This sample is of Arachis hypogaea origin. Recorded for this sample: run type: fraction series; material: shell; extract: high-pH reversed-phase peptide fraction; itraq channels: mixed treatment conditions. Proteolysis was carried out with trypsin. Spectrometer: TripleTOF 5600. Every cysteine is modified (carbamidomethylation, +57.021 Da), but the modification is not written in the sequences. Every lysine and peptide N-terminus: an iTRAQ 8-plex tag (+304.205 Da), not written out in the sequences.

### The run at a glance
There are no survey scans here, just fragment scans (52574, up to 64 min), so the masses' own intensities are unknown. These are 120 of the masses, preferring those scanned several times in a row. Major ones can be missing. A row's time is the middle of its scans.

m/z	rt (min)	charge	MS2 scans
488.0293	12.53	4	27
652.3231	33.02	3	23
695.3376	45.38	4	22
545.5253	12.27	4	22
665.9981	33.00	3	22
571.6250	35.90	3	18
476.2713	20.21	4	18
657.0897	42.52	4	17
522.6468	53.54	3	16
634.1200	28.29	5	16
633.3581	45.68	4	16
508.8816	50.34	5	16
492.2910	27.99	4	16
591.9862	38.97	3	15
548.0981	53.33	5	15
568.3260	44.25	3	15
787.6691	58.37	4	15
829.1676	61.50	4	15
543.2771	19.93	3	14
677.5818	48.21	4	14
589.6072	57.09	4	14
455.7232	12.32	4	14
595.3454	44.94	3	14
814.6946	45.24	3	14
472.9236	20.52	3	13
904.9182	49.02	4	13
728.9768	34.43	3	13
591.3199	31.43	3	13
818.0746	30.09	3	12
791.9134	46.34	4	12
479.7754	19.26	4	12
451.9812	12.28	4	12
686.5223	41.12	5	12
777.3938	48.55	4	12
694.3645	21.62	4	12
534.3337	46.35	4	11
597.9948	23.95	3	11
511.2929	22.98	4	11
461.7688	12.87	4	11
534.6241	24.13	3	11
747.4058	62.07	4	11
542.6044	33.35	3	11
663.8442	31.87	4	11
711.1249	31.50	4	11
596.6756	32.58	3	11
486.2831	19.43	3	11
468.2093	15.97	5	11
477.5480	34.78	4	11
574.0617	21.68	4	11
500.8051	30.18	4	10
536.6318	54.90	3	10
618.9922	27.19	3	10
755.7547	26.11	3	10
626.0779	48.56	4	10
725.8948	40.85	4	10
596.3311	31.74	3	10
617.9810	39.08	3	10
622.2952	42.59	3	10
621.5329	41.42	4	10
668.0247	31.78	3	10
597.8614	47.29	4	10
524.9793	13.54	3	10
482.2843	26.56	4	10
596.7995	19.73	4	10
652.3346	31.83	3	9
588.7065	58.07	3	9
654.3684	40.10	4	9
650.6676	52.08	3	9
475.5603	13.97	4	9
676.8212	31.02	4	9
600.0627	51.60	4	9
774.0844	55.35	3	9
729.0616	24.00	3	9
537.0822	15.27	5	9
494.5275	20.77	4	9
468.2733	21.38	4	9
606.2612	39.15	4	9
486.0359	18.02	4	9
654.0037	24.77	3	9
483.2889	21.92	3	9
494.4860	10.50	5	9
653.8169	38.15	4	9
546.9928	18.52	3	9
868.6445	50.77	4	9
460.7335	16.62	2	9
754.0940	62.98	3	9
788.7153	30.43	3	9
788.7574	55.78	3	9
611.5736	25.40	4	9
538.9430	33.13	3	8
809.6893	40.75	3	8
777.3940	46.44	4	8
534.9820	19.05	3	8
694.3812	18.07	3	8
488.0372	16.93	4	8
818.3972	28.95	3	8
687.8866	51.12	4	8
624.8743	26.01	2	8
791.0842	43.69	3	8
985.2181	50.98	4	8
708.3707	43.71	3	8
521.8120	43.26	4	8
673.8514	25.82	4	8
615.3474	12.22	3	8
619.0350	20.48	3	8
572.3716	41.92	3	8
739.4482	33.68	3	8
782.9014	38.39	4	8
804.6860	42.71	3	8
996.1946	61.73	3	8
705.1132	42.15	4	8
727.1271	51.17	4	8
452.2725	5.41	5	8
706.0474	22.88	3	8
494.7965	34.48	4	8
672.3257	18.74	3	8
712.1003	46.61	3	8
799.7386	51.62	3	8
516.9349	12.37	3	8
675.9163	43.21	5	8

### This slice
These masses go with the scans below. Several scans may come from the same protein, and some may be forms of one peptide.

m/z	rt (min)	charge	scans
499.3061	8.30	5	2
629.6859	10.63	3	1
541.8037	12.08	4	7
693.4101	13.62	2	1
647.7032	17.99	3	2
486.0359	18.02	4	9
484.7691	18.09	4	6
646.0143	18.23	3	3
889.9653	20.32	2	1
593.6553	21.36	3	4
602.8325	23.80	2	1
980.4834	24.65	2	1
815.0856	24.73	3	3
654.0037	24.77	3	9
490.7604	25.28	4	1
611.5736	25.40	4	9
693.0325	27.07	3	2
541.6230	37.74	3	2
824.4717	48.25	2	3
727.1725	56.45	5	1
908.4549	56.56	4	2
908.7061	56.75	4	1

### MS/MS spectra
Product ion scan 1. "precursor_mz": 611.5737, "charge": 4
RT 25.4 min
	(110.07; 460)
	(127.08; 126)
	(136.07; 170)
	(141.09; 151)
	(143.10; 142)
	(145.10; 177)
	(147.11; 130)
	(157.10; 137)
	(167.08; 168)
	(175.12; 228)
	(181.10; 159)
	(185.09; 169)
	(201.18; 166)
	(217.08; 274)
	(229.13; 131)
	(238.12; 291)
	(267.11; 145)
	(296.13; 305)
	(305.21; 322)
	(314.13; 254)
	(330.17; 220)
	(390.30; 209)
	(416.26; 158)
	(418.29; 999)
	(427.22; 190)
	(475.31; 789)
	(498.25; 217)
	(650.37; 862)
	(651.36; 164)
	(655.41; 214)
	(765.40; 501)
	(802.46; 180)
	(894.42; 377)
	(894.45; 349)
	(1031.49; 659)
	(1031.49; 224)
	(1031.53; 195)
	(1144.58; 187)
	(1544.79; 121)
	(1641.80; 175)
Likeliest peptide: IGPTEPSELAIHEN(deam)AYGLAR - very high, 99%
Assigned peaks: y1 +R 175.12, y4 +GLA 416.26, y6 +AY 650.37, y7 +N(deam) 765.40, y8 +E 894.42, y9 +H 1031.49, y10 +I 1144.58, y14 1544.79, y15 +P 1641.80, b1 +I 418.29, b2 +G 475.31, b5 +PTE 802.46, y2-NH3 229.13, b4-H2O 655.41, a1 390.30, internal PS-CO 157.10, internal PS-H2O 167.08, internal PS 185.09, internal SE 217.08, internal HE 267.11, internal EPS-H2O 296.13, internal EPS 314.13, internal SEL 330.17, internal PSELA 498.25, immonium H 110.07, immonium Y 136.07

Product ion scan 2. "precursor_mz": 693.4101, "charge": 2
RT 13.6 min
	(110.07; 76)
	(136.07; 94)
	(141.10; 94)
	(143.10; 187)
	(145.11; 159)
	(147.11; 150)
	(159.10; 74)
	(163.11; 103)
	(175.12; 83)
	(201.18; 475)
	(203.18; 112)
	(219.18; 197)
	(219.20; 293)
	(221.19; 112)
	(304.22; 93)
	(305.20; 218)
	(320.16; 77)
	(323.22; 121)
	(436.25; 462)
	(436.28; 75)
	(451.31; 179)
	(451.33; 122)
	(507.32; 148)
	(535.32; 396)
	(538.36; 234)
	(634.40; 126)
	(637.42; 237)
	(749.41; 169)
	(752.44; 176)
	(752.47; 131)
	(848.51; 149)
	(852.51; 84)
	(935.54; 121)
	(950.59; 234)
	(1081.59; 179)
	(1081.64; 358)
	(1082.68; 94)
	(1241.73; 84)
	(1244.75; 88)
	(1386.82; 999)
Likeliest peptide: MVVDVSK - very high, 99%
Assigned peaks: y1 +K 451.31, y2 +S 538.36, y3 +V 637.42, y4 +D 752.44, y6 +VV 950.59, b1 +M 436.25, b2 +V 535.32, b3 +V 634.40, b4 +D 749.41, a2 507.32

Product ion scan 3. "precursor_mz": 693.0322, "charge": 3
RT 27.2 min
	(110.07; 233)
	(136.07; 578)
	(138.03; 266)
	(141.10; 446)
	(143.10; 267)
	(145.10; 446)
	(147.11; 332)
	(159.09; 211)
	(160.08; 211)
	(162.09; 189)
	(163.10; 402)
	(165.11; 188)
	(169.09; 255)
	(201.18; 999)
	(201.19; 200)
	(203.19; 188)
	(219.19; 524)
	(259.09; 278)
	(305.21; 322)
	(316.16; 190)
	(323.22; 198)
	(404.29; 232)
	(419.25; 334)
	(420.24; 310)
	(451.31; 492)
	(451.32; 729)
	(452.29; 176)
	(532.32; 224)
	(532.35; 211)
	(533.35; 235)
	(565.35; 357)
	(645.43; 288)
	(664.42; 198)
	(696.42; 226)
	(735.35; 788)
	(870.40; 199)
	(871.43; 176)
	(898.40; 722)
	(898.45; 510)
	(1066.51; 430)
Likeliest peptide: DEEGYPAFSLVNK - very high, 99%
Assigned peaks: y1 +K 451.32, y2 +N 565.35, y3 +V 664.42, b1 +D 420.24, b4 +EEG 735.35, b5 +Y 898.40, b7 +PA 1066.51, internal PAF 316.16, immonium Y 136.07, tag ion 305.21

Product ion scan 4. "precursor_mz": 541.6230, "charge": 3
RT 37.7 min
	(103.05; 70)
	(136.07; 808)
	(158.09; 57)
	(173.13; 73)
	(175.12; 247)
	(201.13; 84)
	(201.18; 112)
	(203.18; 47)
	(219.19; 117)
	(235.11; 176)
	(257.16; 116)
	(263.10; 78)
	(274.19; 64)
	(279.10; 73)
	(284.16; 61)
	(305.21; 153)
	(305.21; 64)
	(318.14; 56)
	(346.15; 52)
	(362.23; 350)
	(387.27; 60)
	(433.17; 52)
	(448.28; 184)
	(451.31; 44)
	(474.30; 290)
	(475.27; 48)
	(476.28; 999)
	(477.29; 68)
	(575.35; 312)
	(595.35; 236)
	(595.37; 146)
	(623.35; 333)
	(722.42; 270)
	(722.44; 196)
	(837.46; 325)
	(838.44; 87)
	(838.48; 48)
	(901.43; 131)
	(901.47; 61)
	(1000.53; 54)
Likeliest peptide: GNFYDFTSLVR - very high, 99%
Assigned peaks: y1 +R 175.12, y2 +V 274.19, y3 +L 387.27, y4 +S 474.30, y5 +T 575.35, y6 +F 722.42, y7 +D 837.46, b1 +G 362.23, b2 +N 476.28, b3 +F 623.35, b5 +YD 901.43, y1-NH3 158.09, y2-NH3 257.16, a2 448.28, a3 595.35, internal DF-CO 235.11, internal DF 263.10, internal YD 279.10, immonium Y 136.07, tag ion 305.21

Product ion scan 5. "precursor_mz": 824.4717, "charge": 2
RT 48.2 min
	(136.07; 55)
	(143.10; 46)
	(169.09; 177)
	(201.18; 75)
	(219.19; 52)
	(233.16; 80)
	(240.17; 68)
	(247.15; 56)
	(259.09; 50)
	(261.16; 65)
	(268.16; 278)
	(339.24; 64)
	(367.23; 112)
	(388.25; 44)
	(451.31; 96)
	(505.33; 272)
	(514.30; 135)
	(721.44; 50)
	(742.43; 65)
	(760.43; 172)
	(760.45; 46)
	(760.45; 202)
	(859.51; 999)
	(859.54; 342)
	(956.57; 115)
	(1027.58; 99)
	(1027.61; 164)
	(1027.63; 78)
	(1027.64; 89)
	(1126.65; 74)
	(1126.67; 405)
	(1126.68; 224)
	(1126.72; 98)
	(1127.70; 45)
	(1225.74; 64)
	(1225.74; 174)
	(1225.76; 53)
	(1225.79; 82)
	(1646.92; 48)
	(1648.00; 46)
Likeliest peptide: TVPSAVPAVVFLSG - very high, 99%
Assigned peaks: b2 +TV 505.33, b5 +PSA 760.45, b6 +V 859.51, b7 +P 956.57, b8 +A 1027.61, b9 +V 1126.68, b10 +V 1225.74, b5-H2O 742.43, internal FL-CO 233.16, internal VF 247.15, internal FL 261.16, internal AVP 268.16, internal VPAV 367.23, internal PAVVF 514.30

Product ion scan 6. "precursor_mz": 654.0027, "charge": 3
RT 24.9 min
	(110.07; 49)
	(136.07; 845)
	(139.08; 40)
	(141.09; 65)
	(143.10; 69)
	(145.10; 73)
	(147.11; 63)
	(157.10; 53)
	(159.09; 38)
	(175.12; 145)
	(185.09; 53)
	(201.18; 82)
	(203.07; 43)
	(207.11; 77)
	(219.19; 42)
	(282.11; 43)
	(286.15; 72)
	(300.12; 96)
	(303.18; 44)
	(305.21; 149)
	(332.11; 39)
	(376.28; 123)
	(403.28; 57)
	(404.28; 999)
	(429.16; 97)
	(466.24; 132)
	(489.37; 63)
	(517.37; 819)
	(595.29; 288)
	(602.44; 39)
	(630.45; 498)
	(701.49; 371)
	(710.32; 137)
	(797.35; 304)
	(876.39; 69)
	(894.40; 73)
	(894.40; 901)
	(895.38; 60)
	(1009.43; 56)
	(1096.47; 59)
Likeliest peptide: VILAYSDPSDEYQR - very high, 99%
Assigned peaks: y1 +R 175.12, y2 +Q 303.18, y3 +Y 466.24, y4 +E 595.29, y5 +D 710.32, y6 +S 797.35, y7 +P 894.40, y8 +D 1009.43, y9 +S 1096.47, b1 +V 404.28, b2 +I 517.37, b3 +L 630.45, b4 +A 701.49, y2-NH3 286.15, y7-H2O 876.39, a1 376.28, a2 489.37, a3 602.44, internal PS 185.09, internal SD 203.07, internal SDP-H2O 282.11, internal SDP 300.12, internal SDE 332.11, internal PSDE 429.16, immonium Y 136.07

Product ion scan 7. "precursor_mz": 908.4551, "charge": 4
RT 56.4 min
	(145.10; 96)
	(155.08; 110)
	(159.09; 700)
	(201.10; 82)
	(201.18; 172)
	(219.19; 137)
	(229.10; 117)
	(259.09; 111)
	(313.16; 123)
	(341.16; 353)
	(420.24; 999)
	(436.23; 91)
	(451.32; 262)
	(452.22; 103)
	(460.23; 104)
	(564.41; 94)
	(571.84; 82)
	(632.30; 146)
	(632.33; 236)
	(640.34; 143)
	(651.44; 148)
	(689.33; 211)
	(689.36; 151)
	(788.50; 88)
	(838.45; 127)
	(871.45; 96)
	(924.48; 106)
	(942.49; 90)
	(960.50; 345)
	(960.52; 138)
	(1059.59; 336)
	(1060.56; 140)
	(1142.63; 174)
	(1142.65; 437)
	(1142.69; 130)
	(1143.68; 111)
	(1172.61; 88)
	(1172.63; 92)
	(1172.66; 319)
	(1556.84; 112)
Likeliest peptide: DPNGISAVIPGWFSEISPMWPGEAHSLK - high, 90%
Assigned peaks: y1 +K 451.32, y2 +L 564.41, y3 +S 651.44, y4 +H 788.50, y8 1142.65, y8^2+ 571.84, y11 +PMW 1556.84, y16^2+ 1060.56, b1 +D 420.24, b6-NH3 871.45, b7-NH3 942.49, internal PM-CO 201.10, internal PM 229.10, internal PGW 341.16, immonium W 159.09

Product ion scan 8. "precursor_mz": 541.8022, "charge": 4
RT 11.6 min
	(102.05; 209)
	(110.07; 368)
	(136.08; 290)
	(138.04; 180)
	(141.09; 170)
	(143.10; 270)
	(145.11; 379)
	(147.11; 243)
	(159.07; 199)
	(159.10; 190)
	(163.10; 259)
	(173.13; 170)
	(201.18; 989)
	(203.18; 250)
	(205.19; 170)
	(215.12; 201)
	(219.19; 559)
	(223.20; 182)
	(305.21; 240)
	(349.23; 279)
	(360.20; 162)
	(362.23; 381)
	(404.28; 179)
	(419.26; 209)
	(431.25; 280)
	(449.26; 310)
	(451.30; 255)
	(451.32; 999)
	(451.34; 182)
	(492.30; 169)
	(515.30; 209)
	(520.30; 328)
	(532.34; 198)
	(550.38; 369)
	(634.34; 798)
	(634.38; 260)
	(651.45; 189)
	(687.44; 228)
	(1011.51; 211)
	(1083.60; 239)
Likeliest peptide: GSANLGEGASESLHVK - high, 90%
Assigned peaks: y1 +K 451.32, y2 +V 550.38, y3 +H 687.44, b1 +G 362.23, b2 +S 449.26, b3 +A 520.30, b4 +N 634.34, b2-H2O 431.25, a3 492.30, immonium E 102.05, immonium H 110.07, tag ion 305.21

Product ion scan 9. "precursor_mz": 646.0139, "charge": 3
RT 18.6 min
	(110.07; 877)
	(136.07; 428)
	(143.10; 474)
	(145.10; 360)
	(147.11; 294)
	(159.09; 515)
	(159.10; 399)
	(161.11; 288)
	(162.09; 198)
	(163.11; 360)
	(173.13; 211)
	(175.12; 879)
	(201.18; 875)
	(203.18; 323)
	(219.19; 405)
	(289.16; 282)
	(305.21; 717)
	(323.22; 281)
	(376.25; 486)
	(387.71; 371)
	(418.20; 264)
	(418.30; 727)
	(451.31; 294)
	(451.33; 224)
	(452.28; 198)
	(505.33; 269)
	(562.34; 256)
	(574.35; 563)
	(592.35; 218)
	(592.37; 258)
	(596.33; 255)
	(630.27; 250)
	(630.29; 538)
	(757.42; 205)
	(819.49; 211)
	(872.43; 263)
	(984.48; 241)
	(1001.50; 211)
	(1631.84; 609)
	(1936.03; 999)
Likeliest peptide: LSSINVEN(deam)VETNRR - moderate, 70%; or LSSINVENVETNRR isolated at M+1 - very low, 10%
Assigned peaks (first sequence): y1 +R 175.12, y6^2+ 387.71, b1 +L 418.30, b2 +S 505.33, b3 +S 592.37, b5 +IN 819.49, y7-NH3 872.43, b3-H2O 574.35, p 1936.03

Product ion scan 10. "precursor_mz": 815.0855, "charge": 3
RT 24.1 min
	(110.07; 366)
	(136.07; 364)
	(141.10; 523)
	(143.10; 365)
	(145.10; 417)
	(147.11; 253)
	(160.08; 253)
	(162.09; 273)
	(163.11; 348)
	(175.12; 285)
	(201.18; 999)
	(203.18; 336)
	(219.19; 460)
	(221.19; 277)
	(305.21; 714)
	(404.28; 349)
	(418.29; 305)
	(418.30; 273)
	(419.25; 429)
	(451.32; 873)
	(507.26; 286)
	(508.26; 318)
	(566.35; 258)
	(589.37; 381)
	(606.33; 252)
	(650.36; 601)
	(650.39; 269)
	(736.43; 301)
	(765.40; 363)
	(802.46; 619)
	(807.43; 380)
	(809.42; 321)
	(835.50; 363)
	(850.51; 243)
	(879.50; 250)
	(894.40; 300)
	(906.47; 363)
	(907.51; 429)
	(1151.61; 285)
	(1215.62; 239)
Same neutral mass as scan 1, at another charge. The peaks in common include that scan's b1, b5, y1, y6 and y7.
Likeliest peptide: IGPTEPSELAIHEN(deam)AYGLAR - moderate, 70%
Assigned peaks: y1 +R 175.12, y6 650.36, y7 +N(deam) 765.40, y11 1215.62, b1 +I 418.30, b5 802.46, p-NH3^3+ 809.42, immonium H 110.07, immonium Y 136.07

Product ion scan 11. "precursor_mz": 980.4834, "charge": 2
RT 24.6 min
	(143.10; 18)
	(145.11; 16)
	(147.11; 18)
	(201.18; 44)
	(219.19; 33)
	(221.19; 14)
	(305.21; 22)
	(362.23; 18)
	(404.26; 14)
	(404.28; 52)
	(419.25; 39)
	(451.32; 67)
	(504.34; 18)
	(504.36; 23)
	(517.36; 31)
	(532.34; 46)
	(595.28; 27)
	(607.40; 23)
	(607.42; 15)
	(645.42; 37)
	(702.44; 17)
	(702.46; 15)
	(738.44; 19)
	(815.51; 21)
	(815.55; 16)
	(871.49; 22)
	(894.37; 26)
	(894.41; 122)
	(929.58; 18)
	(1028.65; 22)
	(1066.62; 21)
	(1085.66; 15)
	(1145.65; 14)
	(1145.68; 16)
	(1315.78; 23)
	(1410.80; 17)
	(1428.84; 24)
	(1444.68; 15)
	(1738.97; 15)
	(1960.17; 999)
The same neutral mass as scan 6, at another charge and at about the same time. The peaks in common include scan 6's b1, b2, y4 and y7.
Likeliest peptide: VILAYSDPSDEYQR - high, 90%
Assigned peaks: y4 595.28, y7 +PSD 894.41, b1 +V 404.28, b2 +I 517.36, b7 1066.62, b8-H2O 1145.65, tag ion 305.21

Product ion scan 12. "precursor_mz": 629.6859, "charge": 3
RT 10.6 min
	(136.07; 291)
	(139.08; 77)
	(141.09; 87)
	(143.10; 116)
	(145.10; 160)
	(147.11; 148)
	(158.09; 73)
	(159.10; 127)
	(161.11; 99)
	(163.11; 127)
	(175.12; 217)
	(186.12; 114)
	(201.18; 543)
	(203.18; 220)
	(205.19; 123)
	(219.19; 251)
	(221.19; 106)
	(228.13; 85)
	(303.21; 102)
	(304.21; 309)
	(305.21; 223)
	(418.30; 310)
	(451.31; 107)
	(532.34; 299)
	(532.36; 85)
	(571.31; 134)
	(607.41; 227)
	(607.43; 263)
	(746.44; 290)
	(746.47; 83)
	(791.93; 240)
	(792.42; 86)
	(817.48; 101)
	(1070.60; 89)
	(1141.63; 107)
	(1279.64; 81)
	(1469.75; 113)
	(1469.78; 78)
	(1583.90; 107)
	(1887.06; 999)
Likeliest peptide: LNVDAYQGDKR - very high, 99%
Assigned peaks: y1 +R 175.12, y2 +K 607.43, y2^2+ 304.21, y6 1070.60, y7 +A 1141.63, y7^2+ 571.31, y10 +NVD 1469.75, b1 +L 418.30, b2 +N 532.34, b4 +VD 746.44, b5 +A 817.48, y1-NH3 158.09, p 1887.06, immonium Y 136.07

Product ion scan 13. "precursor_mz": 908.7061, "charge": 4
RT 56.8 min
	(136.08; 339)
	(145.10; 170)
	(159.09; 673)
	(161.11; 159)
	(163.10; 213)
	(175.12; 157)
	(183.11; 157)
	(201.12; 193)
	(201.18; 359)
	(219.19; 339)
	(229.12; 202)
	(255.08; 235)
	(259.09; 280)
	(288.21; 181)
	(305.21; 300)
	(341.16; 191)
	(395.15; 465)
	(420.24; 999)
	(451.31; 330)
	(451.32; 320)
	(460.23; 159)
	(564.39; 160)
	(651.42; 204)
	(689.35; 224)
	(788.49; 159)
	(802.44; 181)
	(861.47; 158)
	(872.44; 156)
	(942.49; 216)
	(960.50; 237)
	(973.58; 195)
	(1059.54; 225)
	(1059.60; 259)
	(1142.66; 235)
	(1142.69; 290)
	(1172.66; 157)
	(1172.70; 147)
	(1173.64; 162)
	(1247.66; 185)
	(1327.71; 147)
Relative to scan 7, this peptide measures about 1.00 Da heavier. The peaks in common include that scan's b1, y1, y4 and y8.
Likeliest peptide: DPN(deam)GISAVIPGWFSEISPMWPGEAHSLK - high, 85%
Assigned peaks: y1 +K 451.32, y2 +L 564.39, y4 +HS 788.49, y8 1142.66, b1 +D 420.24, b4 +PN(deam)G 689.35, b5 +I 802.44, b7 +SA 960.50, b9 +VI 1172.66, y21-H2O^2+ 1327.71, b6-NH3 872.44, b7-H2O 942.49, internal PGW 341.16, immonium W 159.09, tag ion 305.21

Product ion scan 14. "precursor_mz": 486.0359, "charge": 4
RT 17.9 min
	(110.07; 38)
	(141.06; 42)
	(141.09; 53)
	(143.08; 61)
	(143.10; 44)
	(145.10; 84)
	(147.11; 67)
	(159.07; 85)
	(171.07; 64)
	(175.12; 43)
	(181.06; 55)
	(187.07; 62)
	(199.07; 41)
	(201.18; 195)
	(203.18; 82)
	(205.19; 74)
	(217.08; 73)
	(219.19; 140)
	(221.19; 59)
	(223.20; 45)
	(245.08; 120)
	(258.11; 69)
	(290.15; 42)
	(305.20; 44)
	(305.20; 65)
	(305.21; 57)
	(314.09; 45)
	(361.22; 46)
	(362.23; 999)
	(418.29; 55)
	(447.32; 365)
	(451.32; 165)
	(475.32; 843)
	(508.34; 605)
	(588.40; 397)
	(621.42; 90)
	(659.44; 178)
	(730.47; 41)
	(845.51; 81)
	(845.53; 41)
Likeliest peptide: GILAADESTGTIGK - very high, 99%
Assigned peaks: y1 +K 451.32, y2 +G 508.34, y3 +I 621.42, b1 +G 362.23, b2 +I 475.32, b3 +L 588.40, b4 +A 659.44, b5 +A 730.47, b6 +D 845.51, a2 447.32, internal AD 187.07, internal ES-H2O 199.07, internal ES 217.08, internal DE 245.08, internal AAD 258.11, tag ion 305.21

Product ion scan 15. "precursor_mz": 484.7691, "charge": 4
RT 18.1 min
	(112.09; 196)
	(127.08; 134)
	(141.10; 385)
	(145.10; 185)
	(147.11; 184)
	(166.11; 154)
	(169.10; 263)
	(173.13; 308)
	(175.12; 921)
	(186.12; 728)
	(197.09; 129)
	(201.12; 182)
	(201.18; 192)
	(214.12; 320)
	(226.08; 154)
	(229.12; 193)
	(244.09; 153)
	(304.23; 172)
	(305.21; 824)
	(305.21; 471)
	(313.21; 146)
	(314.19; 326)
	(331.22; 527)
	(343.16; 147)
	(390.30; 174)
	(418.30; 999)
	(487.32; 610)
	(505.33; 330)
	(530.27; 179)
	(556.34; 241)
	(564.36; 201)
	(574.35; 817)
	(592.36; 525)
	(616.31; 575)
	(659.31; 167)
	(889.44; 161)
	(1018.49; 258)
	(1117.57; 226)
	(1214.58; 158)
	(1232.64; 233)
Likeliest peptide: LSSINVENVETN(deam)RR - low, 60%
Assigned peaks: y1 +R 175.12, y2 +R 331.22, y2^2+ 166.11, y7 889.44, y8 +E 1018.49, y9 +V 1117.57, y10^2+ +N 616.31, b1 +L 418.30, b2 +S 505.33, b3 +S 592.36, y2-H2O 313.21, y2-NH3 314.19, y4-NH3 530.27, y5-NH3 659.31, y10-NH3 1214.58, b2-H2O 487.32, b3-H2O 574.35, a1 390.30, a3 564.36, internal SI-CO 173.13, internal NV-CO 186.12, internal SI 201.12, internal NV 214.12, internal EN-H2O 226.08, internal VE 229.12, internal EN 244.09, internal NVE 343.16, immonium R-NH3 112.09, tag ion 305.21

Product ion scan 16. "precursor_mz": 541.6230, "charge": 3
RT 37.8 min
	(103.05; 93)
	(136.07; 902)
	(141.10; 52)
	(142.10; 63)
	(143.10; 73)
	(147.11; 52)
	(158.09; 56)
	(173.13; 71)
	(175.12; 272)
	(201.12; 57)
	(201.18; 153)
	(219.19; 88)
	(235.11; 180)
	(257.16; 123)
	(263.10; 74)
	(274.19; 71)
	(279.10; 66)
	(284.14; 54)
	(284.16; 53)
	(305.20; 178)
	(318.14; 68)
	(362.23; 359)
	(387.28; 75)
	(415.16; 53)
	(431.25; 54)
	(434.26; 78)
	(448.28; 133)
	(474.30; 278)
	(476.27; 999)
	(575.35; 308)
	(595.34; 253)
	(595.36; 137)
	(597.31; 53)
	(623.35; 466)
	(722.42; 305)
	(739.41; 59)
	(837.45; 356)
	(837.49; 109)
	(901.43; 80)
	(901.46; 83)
Same precursor as scan 4 and at about the same time. The peaks in common include scan 4's b5, y1, y2, y3, y4, y5, y6 and y7.
Likeliest peptide: GNFYDFTSLVR - very high, 99%
Assigned peaks: y1 +R 175.12, y2 +V 274.19, y3 +L 387.28, y4 +S 474.30, y5 +T 575.35, y6 +F 722.42, y7 +D 837.45, b1 +G 362.23, b2 +N 476.27, b3 +F 623.35, b5 +YD 901.43, y1-NH3 158.09, y2-NH3 257.16, a2 448.28, a3 595.34, internal DF-CO 235.11, internal DF 263.10, internal YD 279.10, immonium Y 136.07

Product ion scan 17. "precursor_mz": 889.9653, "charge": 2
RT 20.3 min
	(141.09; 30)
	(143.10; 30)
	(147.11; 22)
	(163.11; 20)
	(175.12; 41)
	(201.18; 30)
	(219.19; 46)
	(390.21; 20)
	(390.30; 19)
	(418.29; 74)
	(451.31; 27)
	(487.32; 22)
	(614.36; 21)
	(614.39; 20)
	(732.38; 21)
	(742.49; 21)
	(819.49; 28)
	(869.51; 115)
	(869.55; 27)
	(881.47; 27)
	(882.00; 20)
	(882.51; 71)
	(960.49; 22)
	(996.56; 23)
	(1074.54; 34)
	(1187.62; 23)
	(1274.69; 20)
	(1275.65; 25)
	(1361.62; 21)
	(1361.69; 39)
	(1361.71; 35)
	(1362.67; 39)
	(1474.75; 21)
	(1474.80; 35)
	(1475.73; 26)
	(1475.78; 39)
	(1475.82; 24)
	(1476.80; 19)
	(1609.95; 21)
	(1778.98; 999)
Likeliest peptide: LSSINVENVETNR - very high, 99%
Assigned peaks: y1 +R 175.12, y3 +TN 390.21, y6 +NVE 732.38, y8 +VE 960.49, y9 +N 1074.54, y10 +I 1187.62, y12 +SS 1361.69, b1 +L 418.29, b5 819.49, b2-H2O 487.32, a1 390.30, p-NH3^2+ 881.47, p 1778.98

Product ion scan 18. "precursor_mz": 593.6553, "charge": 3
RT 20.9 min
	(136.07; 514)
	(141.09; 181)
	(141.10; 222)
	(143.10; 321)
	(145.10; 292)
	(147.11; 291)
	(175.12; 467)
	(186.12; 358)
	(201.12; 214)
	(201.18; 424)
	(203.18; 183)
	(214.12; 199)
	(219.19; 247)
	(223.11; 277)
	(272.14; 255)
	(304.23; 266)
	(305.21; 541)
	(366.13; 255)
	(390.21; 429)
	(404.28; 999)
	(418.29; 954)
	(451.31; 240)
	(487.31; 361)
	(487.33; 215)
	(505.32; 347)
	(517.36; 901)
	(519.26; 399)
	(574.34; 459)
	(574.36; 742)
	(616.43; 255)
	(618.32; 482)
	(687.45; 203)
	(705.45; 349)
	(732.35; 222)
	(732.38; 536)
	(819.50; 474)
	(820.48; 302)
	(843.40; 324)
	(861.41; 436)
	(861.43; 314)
The same neutral mass as scan 17, in a different charge state. Shared peaks include that scan's b1, b5, y1, y3 and y6.
Likeliest peptide: LSSINVENVETNR - very high, 99%
Assigned peaks: y1 +R 175.12, y3 +TN 390.21, y4 +E 519.26, y5 +V 618.32, y6 +N 732.38, y7 +E 861.41, b1 +L 418.29, b2 +S 505.32, b4 +SI 705.45, b5 +N 819.50, y2-NH3 272.14, y7-H2O 843.40, b3-H2O 574.36, b4-H2O 687.45, internal NV-CO 186.12, internal SI 201.12, internal NV 214.12

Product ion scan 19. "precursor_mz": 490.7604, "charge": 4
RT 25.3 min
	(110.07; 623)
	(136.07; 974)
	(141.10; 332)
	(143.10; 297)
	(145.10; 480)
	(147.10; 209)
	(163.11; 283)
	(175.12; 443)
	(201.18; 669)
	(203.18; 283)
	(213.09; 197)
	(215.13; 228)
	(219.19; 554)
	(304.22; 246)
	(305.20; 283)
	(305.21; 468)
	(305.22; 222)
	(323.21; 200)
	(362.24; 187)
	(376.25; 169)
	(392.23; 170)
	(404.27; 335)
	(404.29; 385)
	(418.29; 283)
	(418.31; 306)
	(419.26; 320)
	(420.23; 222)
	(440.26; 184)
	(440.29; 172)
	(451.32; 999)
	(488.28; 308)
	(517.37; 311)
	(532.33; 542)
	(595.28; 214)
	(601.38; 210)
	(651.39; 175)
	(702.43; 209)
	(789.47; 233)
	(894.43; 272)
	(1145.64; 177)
The same neutral mass as scan 6, at another charge and at about the same time. The peaks in common include scan 6's b2, y1 and y4.
Likeliest peptide: VILAYSDPSDEYQR - low, 60%
Assigned peaks: y1 +R 175.12, y4 +EYQ 595.28, b2 +VI 517.37, b8-H2O 1145.64, immonium Y 136.07

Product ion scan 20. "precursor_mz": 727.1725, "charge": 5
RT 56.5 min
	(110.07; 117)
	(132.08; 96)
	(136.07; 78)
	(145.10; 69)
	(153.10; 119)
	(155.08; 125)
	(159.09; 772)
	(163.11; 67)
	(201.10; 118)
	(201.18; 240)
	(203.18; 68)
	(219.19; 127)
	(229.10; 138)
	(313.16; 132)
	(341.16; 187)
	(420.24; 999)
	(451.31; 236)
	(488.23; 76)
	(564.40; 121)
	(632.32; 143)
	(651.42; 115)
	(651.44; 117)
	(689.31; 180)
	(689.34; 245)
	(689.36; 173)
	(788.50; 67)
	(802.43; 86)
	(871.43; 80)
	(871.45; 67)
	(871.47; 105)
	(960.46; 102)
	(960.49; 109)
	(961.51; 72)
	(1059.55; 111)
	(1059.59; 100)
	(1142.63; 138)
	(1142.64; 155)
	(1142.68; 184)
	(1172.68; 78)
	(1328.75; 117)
The same neutral mass as scan 13, at another charge and at about the same time. Shared peaks include scan 13's b1, b4, b5, b7, y1, y2, y4 and y8.
Likeliest peptide: DPN(deam)GISAVIPGWFSEISPMWPGEAHSLK - high, 90%
Assigned peaks: y1 +K 451.31, y2 +L 564.40, y3 +S 651.44, y4 +H 788.50, y8 1142.64, y9 +W 1328.75, b1 +D 420.24, b3 +PN(deam) 632.32, b4 +G 689.34, b5 +I 802.43, b7 +SA 960.49, b8 +V 1059.55, b6-H2O 871.45, internal PM 229.10, internal PGW 341.16, internal PGWF 488.23, immonium H 110.07, immonium W 159.09

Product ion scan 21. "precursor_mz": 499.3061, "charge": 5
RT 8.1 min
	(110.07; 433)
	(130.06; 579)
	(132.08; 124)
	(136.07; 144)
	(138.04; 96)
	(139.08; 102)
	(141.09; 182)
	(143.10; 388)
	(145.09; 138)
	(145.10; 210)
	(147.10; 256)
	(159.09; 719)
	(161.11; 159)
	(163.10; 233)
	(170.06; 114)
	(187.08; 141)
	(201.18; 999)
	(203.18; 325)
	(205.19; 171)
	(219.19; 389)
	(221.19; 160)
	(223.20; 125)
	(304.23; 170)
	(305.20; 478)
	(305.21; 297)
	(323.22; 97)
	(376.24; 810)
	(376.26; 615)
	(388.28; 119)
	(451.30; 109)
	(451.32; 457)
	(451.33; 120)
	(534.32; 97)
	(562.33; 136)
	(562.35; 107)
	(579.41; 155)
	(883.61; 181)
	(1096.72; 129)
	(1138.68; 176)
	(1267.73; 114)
Likeliest peptide: AWSGKEENVKK - very high, 99%
Assigned peaks: y1 +K 451.32, y2 +K 883.61, y4 +NV 1096.72, b1 +A 376.26, b2 +W 562.33, b5 +SGK 1138.68, b6 +E 1267.73, a2 534.32, immonium W 159.09

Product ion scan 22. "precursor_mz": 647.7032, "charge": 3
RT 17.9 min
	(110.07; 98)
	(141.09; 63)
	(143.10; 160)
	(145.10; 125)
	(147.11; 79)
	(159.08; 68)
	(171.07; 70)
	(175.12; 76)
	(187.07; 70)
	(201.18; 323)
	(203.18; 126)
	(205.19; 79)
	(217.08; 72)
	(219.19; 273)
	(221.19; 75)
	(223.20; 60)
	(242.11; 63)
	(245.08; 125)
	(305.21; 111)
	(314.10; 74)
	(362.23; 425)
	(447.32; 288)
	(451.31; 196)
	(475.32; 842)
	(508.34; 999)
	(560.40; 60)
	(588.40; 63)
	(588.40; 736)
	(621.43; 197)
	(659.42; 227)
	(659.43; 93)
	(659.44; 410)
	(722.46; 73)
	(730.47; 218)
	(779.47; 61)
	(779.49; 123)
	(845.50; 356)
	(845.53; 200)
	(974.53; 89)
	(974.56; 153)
The same neutral mass as scan 14, in a different charge state and at about the same time. Shared peaks include that scan's b2, b3, b4, b5, b6, y1, y2 and y3.
Likeliest peptide: GILAADESTGTIGK - very high, 99%
Assigned peaks: y1 +K 451.31, y2 +G 508.34, y3 +I 621.43, y4 +T 722.46, y5 +G 779.49, b1 +G 362.23, b2 +I 475.32, b3 +L 588.40, b4 +A 659.44, b5 +A 730.47, b6 +D 845.50, b7 +E 974.53, a2 447.32, a3 560.40, internal TG 159.08, internal AD 187.07, internal ES 217.08, internal DE 245.08

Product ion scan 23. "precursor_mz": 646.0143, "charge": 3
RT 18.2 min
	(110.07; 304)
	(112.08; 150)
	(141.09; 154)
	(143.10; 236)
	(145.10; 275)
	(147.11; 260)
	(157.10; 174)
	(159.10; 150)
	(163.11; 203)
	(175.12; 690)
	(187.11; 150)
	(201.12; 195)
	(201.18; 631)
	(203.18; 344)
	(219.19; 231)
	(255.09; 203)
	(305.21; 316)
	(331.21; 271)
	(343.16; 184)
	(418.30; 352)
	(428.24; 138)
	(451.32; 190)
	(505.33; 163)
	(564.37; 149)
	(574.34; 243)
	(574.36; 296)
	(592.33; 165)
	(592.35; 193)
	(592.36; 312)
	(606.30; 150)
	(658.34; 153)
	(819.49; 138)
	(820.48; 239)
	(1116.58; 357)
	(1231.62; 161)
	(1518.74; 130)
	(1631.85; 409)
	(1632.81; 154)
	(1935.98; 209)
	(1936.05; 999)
Likeliest peptide: LSSINVENVETNRR isolated at M+1 - low, 40%; or LSSIN(deam)VENVETNRR - very low, 35%; or LSSINVEN(deam)VETNRR - very low, 10%
Assigned peaks (first sequence): y1 +R 175.12, y9 1116.58, b1 +L 418.30, b2 +S 505.33, b3 +S 592.36, b5 +IN 819.49, y3-NH3 428.24, a3 564.37

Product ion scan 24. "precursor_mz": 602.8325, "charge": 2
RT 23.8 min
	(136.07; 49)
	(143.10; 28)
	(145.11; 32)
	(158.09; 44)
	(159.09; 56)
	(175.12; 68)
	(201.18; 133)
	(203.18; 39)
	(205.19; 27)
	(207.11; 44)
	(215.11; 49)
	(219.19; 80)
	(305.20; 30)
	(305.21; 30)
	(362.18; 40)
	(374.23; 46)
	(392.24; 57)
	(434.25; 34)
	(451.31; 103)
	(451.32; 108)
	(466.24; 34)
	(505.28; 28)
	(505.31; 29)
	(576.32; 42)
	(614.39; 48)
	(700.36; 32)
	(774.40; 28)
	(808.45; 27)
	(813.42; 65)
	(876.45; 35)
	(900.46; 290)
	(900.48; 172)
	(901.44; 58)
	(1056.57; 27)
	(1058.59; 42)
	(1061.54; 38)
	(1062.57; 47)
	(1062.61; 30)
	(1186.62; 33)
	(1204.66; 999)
Likeliest peptide: SLSFSFGR - moderate, 65%
Assigned peaks: y1 +R 175.12, y4 +SFG 466.24, y7 +LSF 813.42, b1 +S 392.24, y1-NH3 158.09, y2-NH3 215.11, y3-NH3 362.18, b5-H2O 808.45, p 1204.66, tag ion 305.21

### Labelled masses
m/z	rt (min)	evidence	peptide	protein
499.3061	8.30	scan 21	AWSGKEENVKK	Fructose-bisphosphate aldolase (T2B9M0)
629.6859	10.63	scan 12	LNVDAYQGDKR	Ricin B lectin domain-containing protein (A0A444YRM3)
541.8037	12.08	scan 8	GSANLGEGASESLHVK	Fructose-bisphosphate aldolase (T2B9M0)
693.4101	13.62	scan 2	MVVDVSK	spermidine synthase (A0A445D8G8)
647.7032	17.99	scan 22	GILAADESTGTIGK	Fructose-bisphosphate aldolase (T2B9M0)
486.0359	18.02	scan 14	GILAADESTGTIGK	Fructose-bisphosphate aldolase (T2B9M0)
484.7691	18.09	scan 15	LSSINVENVETN(deam)RR (uncertain)	Fructose-bisphosphate aldolase (T2B9M0), if the peptide is right
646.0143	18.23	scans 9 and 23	LSSINVEN(deam)VETNRR (uncertain)	Fructose-bisphosphate aldolase (T2B9M0), if the peptide is right
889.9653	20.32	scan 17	LSSINVENVETNR	Fructose-bisphosphate aldolase (T2B9M0)
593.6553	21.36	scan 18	LSSINVENVETNR	Fructose-bisphosphate aldolase (T2B9M0)
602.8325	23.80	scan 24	SLSFSFGR (uncertain)	Fructose-bisphosphate aldolase (T2B9M0), if the peptide is right
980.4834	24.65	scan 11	VILAYSDPSDEYQR	Ricin B lectin domain-containing protein (A0A444YRM3)
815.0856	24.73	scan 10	IGPTEPSELAIHEN(deam)AYGLAR (uncertain)	Fructose-bisphosphate aldolase (T2B9M0), if the peptide is right
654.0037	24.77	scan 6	VILAYSDPSDEYQR	Ricin B lectin domain-containing protein (A0A444YRM3)
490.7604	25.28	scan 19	VILAYSDPSDEYQR (uncertain)	Ricin B lectin domain-containing protein (A0A444YRM3), if the peptide is right
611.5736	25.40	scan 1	IGPTEPSELAIHEN(deam)AYGLAR	Fructose-bisphosphate aldolase (T2B9M0)
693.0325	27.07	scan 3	DEEGYPAFSLVNK	Ricin B lectin domain-containing protein (A0A444YRM3)
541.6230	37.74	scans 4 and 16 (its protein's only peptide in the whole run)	GNFYDFTSLVR	Vacuolar protein sorting-associated protein (A0A445BPN8) (rests on one peptide)
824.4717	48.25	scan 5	TVPSAVPAVVFLSG	Fructose-bisphosphate aldolase (T2B9M0)
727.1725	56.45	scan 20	DPN(deam)GISAVIPGWFSEISPMWPGEAHSLK	spermidine synthase (A0A445D8G8)
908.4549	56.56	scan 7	DPNGISAVIPGWFSEISPMWPGEAHSLK	spermidine synthase (A0A445D8G8)
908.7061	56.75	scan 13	DPN(deam)GISAVIPGWFSEISPMWPGEAHSLK	spermidine synthase (A0A445D8G8)

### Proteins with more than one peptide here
- Scans 1, 5, 8, 14, 17, 18, 21, 22 and 23: 7 peptides of Fructose-bisphosphate aldolase (Ahy_A07g032979, T2B9M0). These scans cover residues 25-38, 40-53, 149-168, 254-267, 307-317 and 339-354 of its 358 residues. Scans 9, 10, 15 and 24 may belong here too.
- Scans 2, 7, 13 and 20: 2 peptides of spermidine synthase (Ahy_A05g025310, A0A445D8G8). These scans cover residues 38-65 and 157-163 of its 355 residues.
- Scans 3, 6, 11 and 12: 3 peptides of Ricin B lectin domain-containing protein (Ahy_B06g084328, A0A444YRM3). These scans cover residues 210-223, 236-248 and 301-311 of its 339 residues. Scan 19 may belong here too.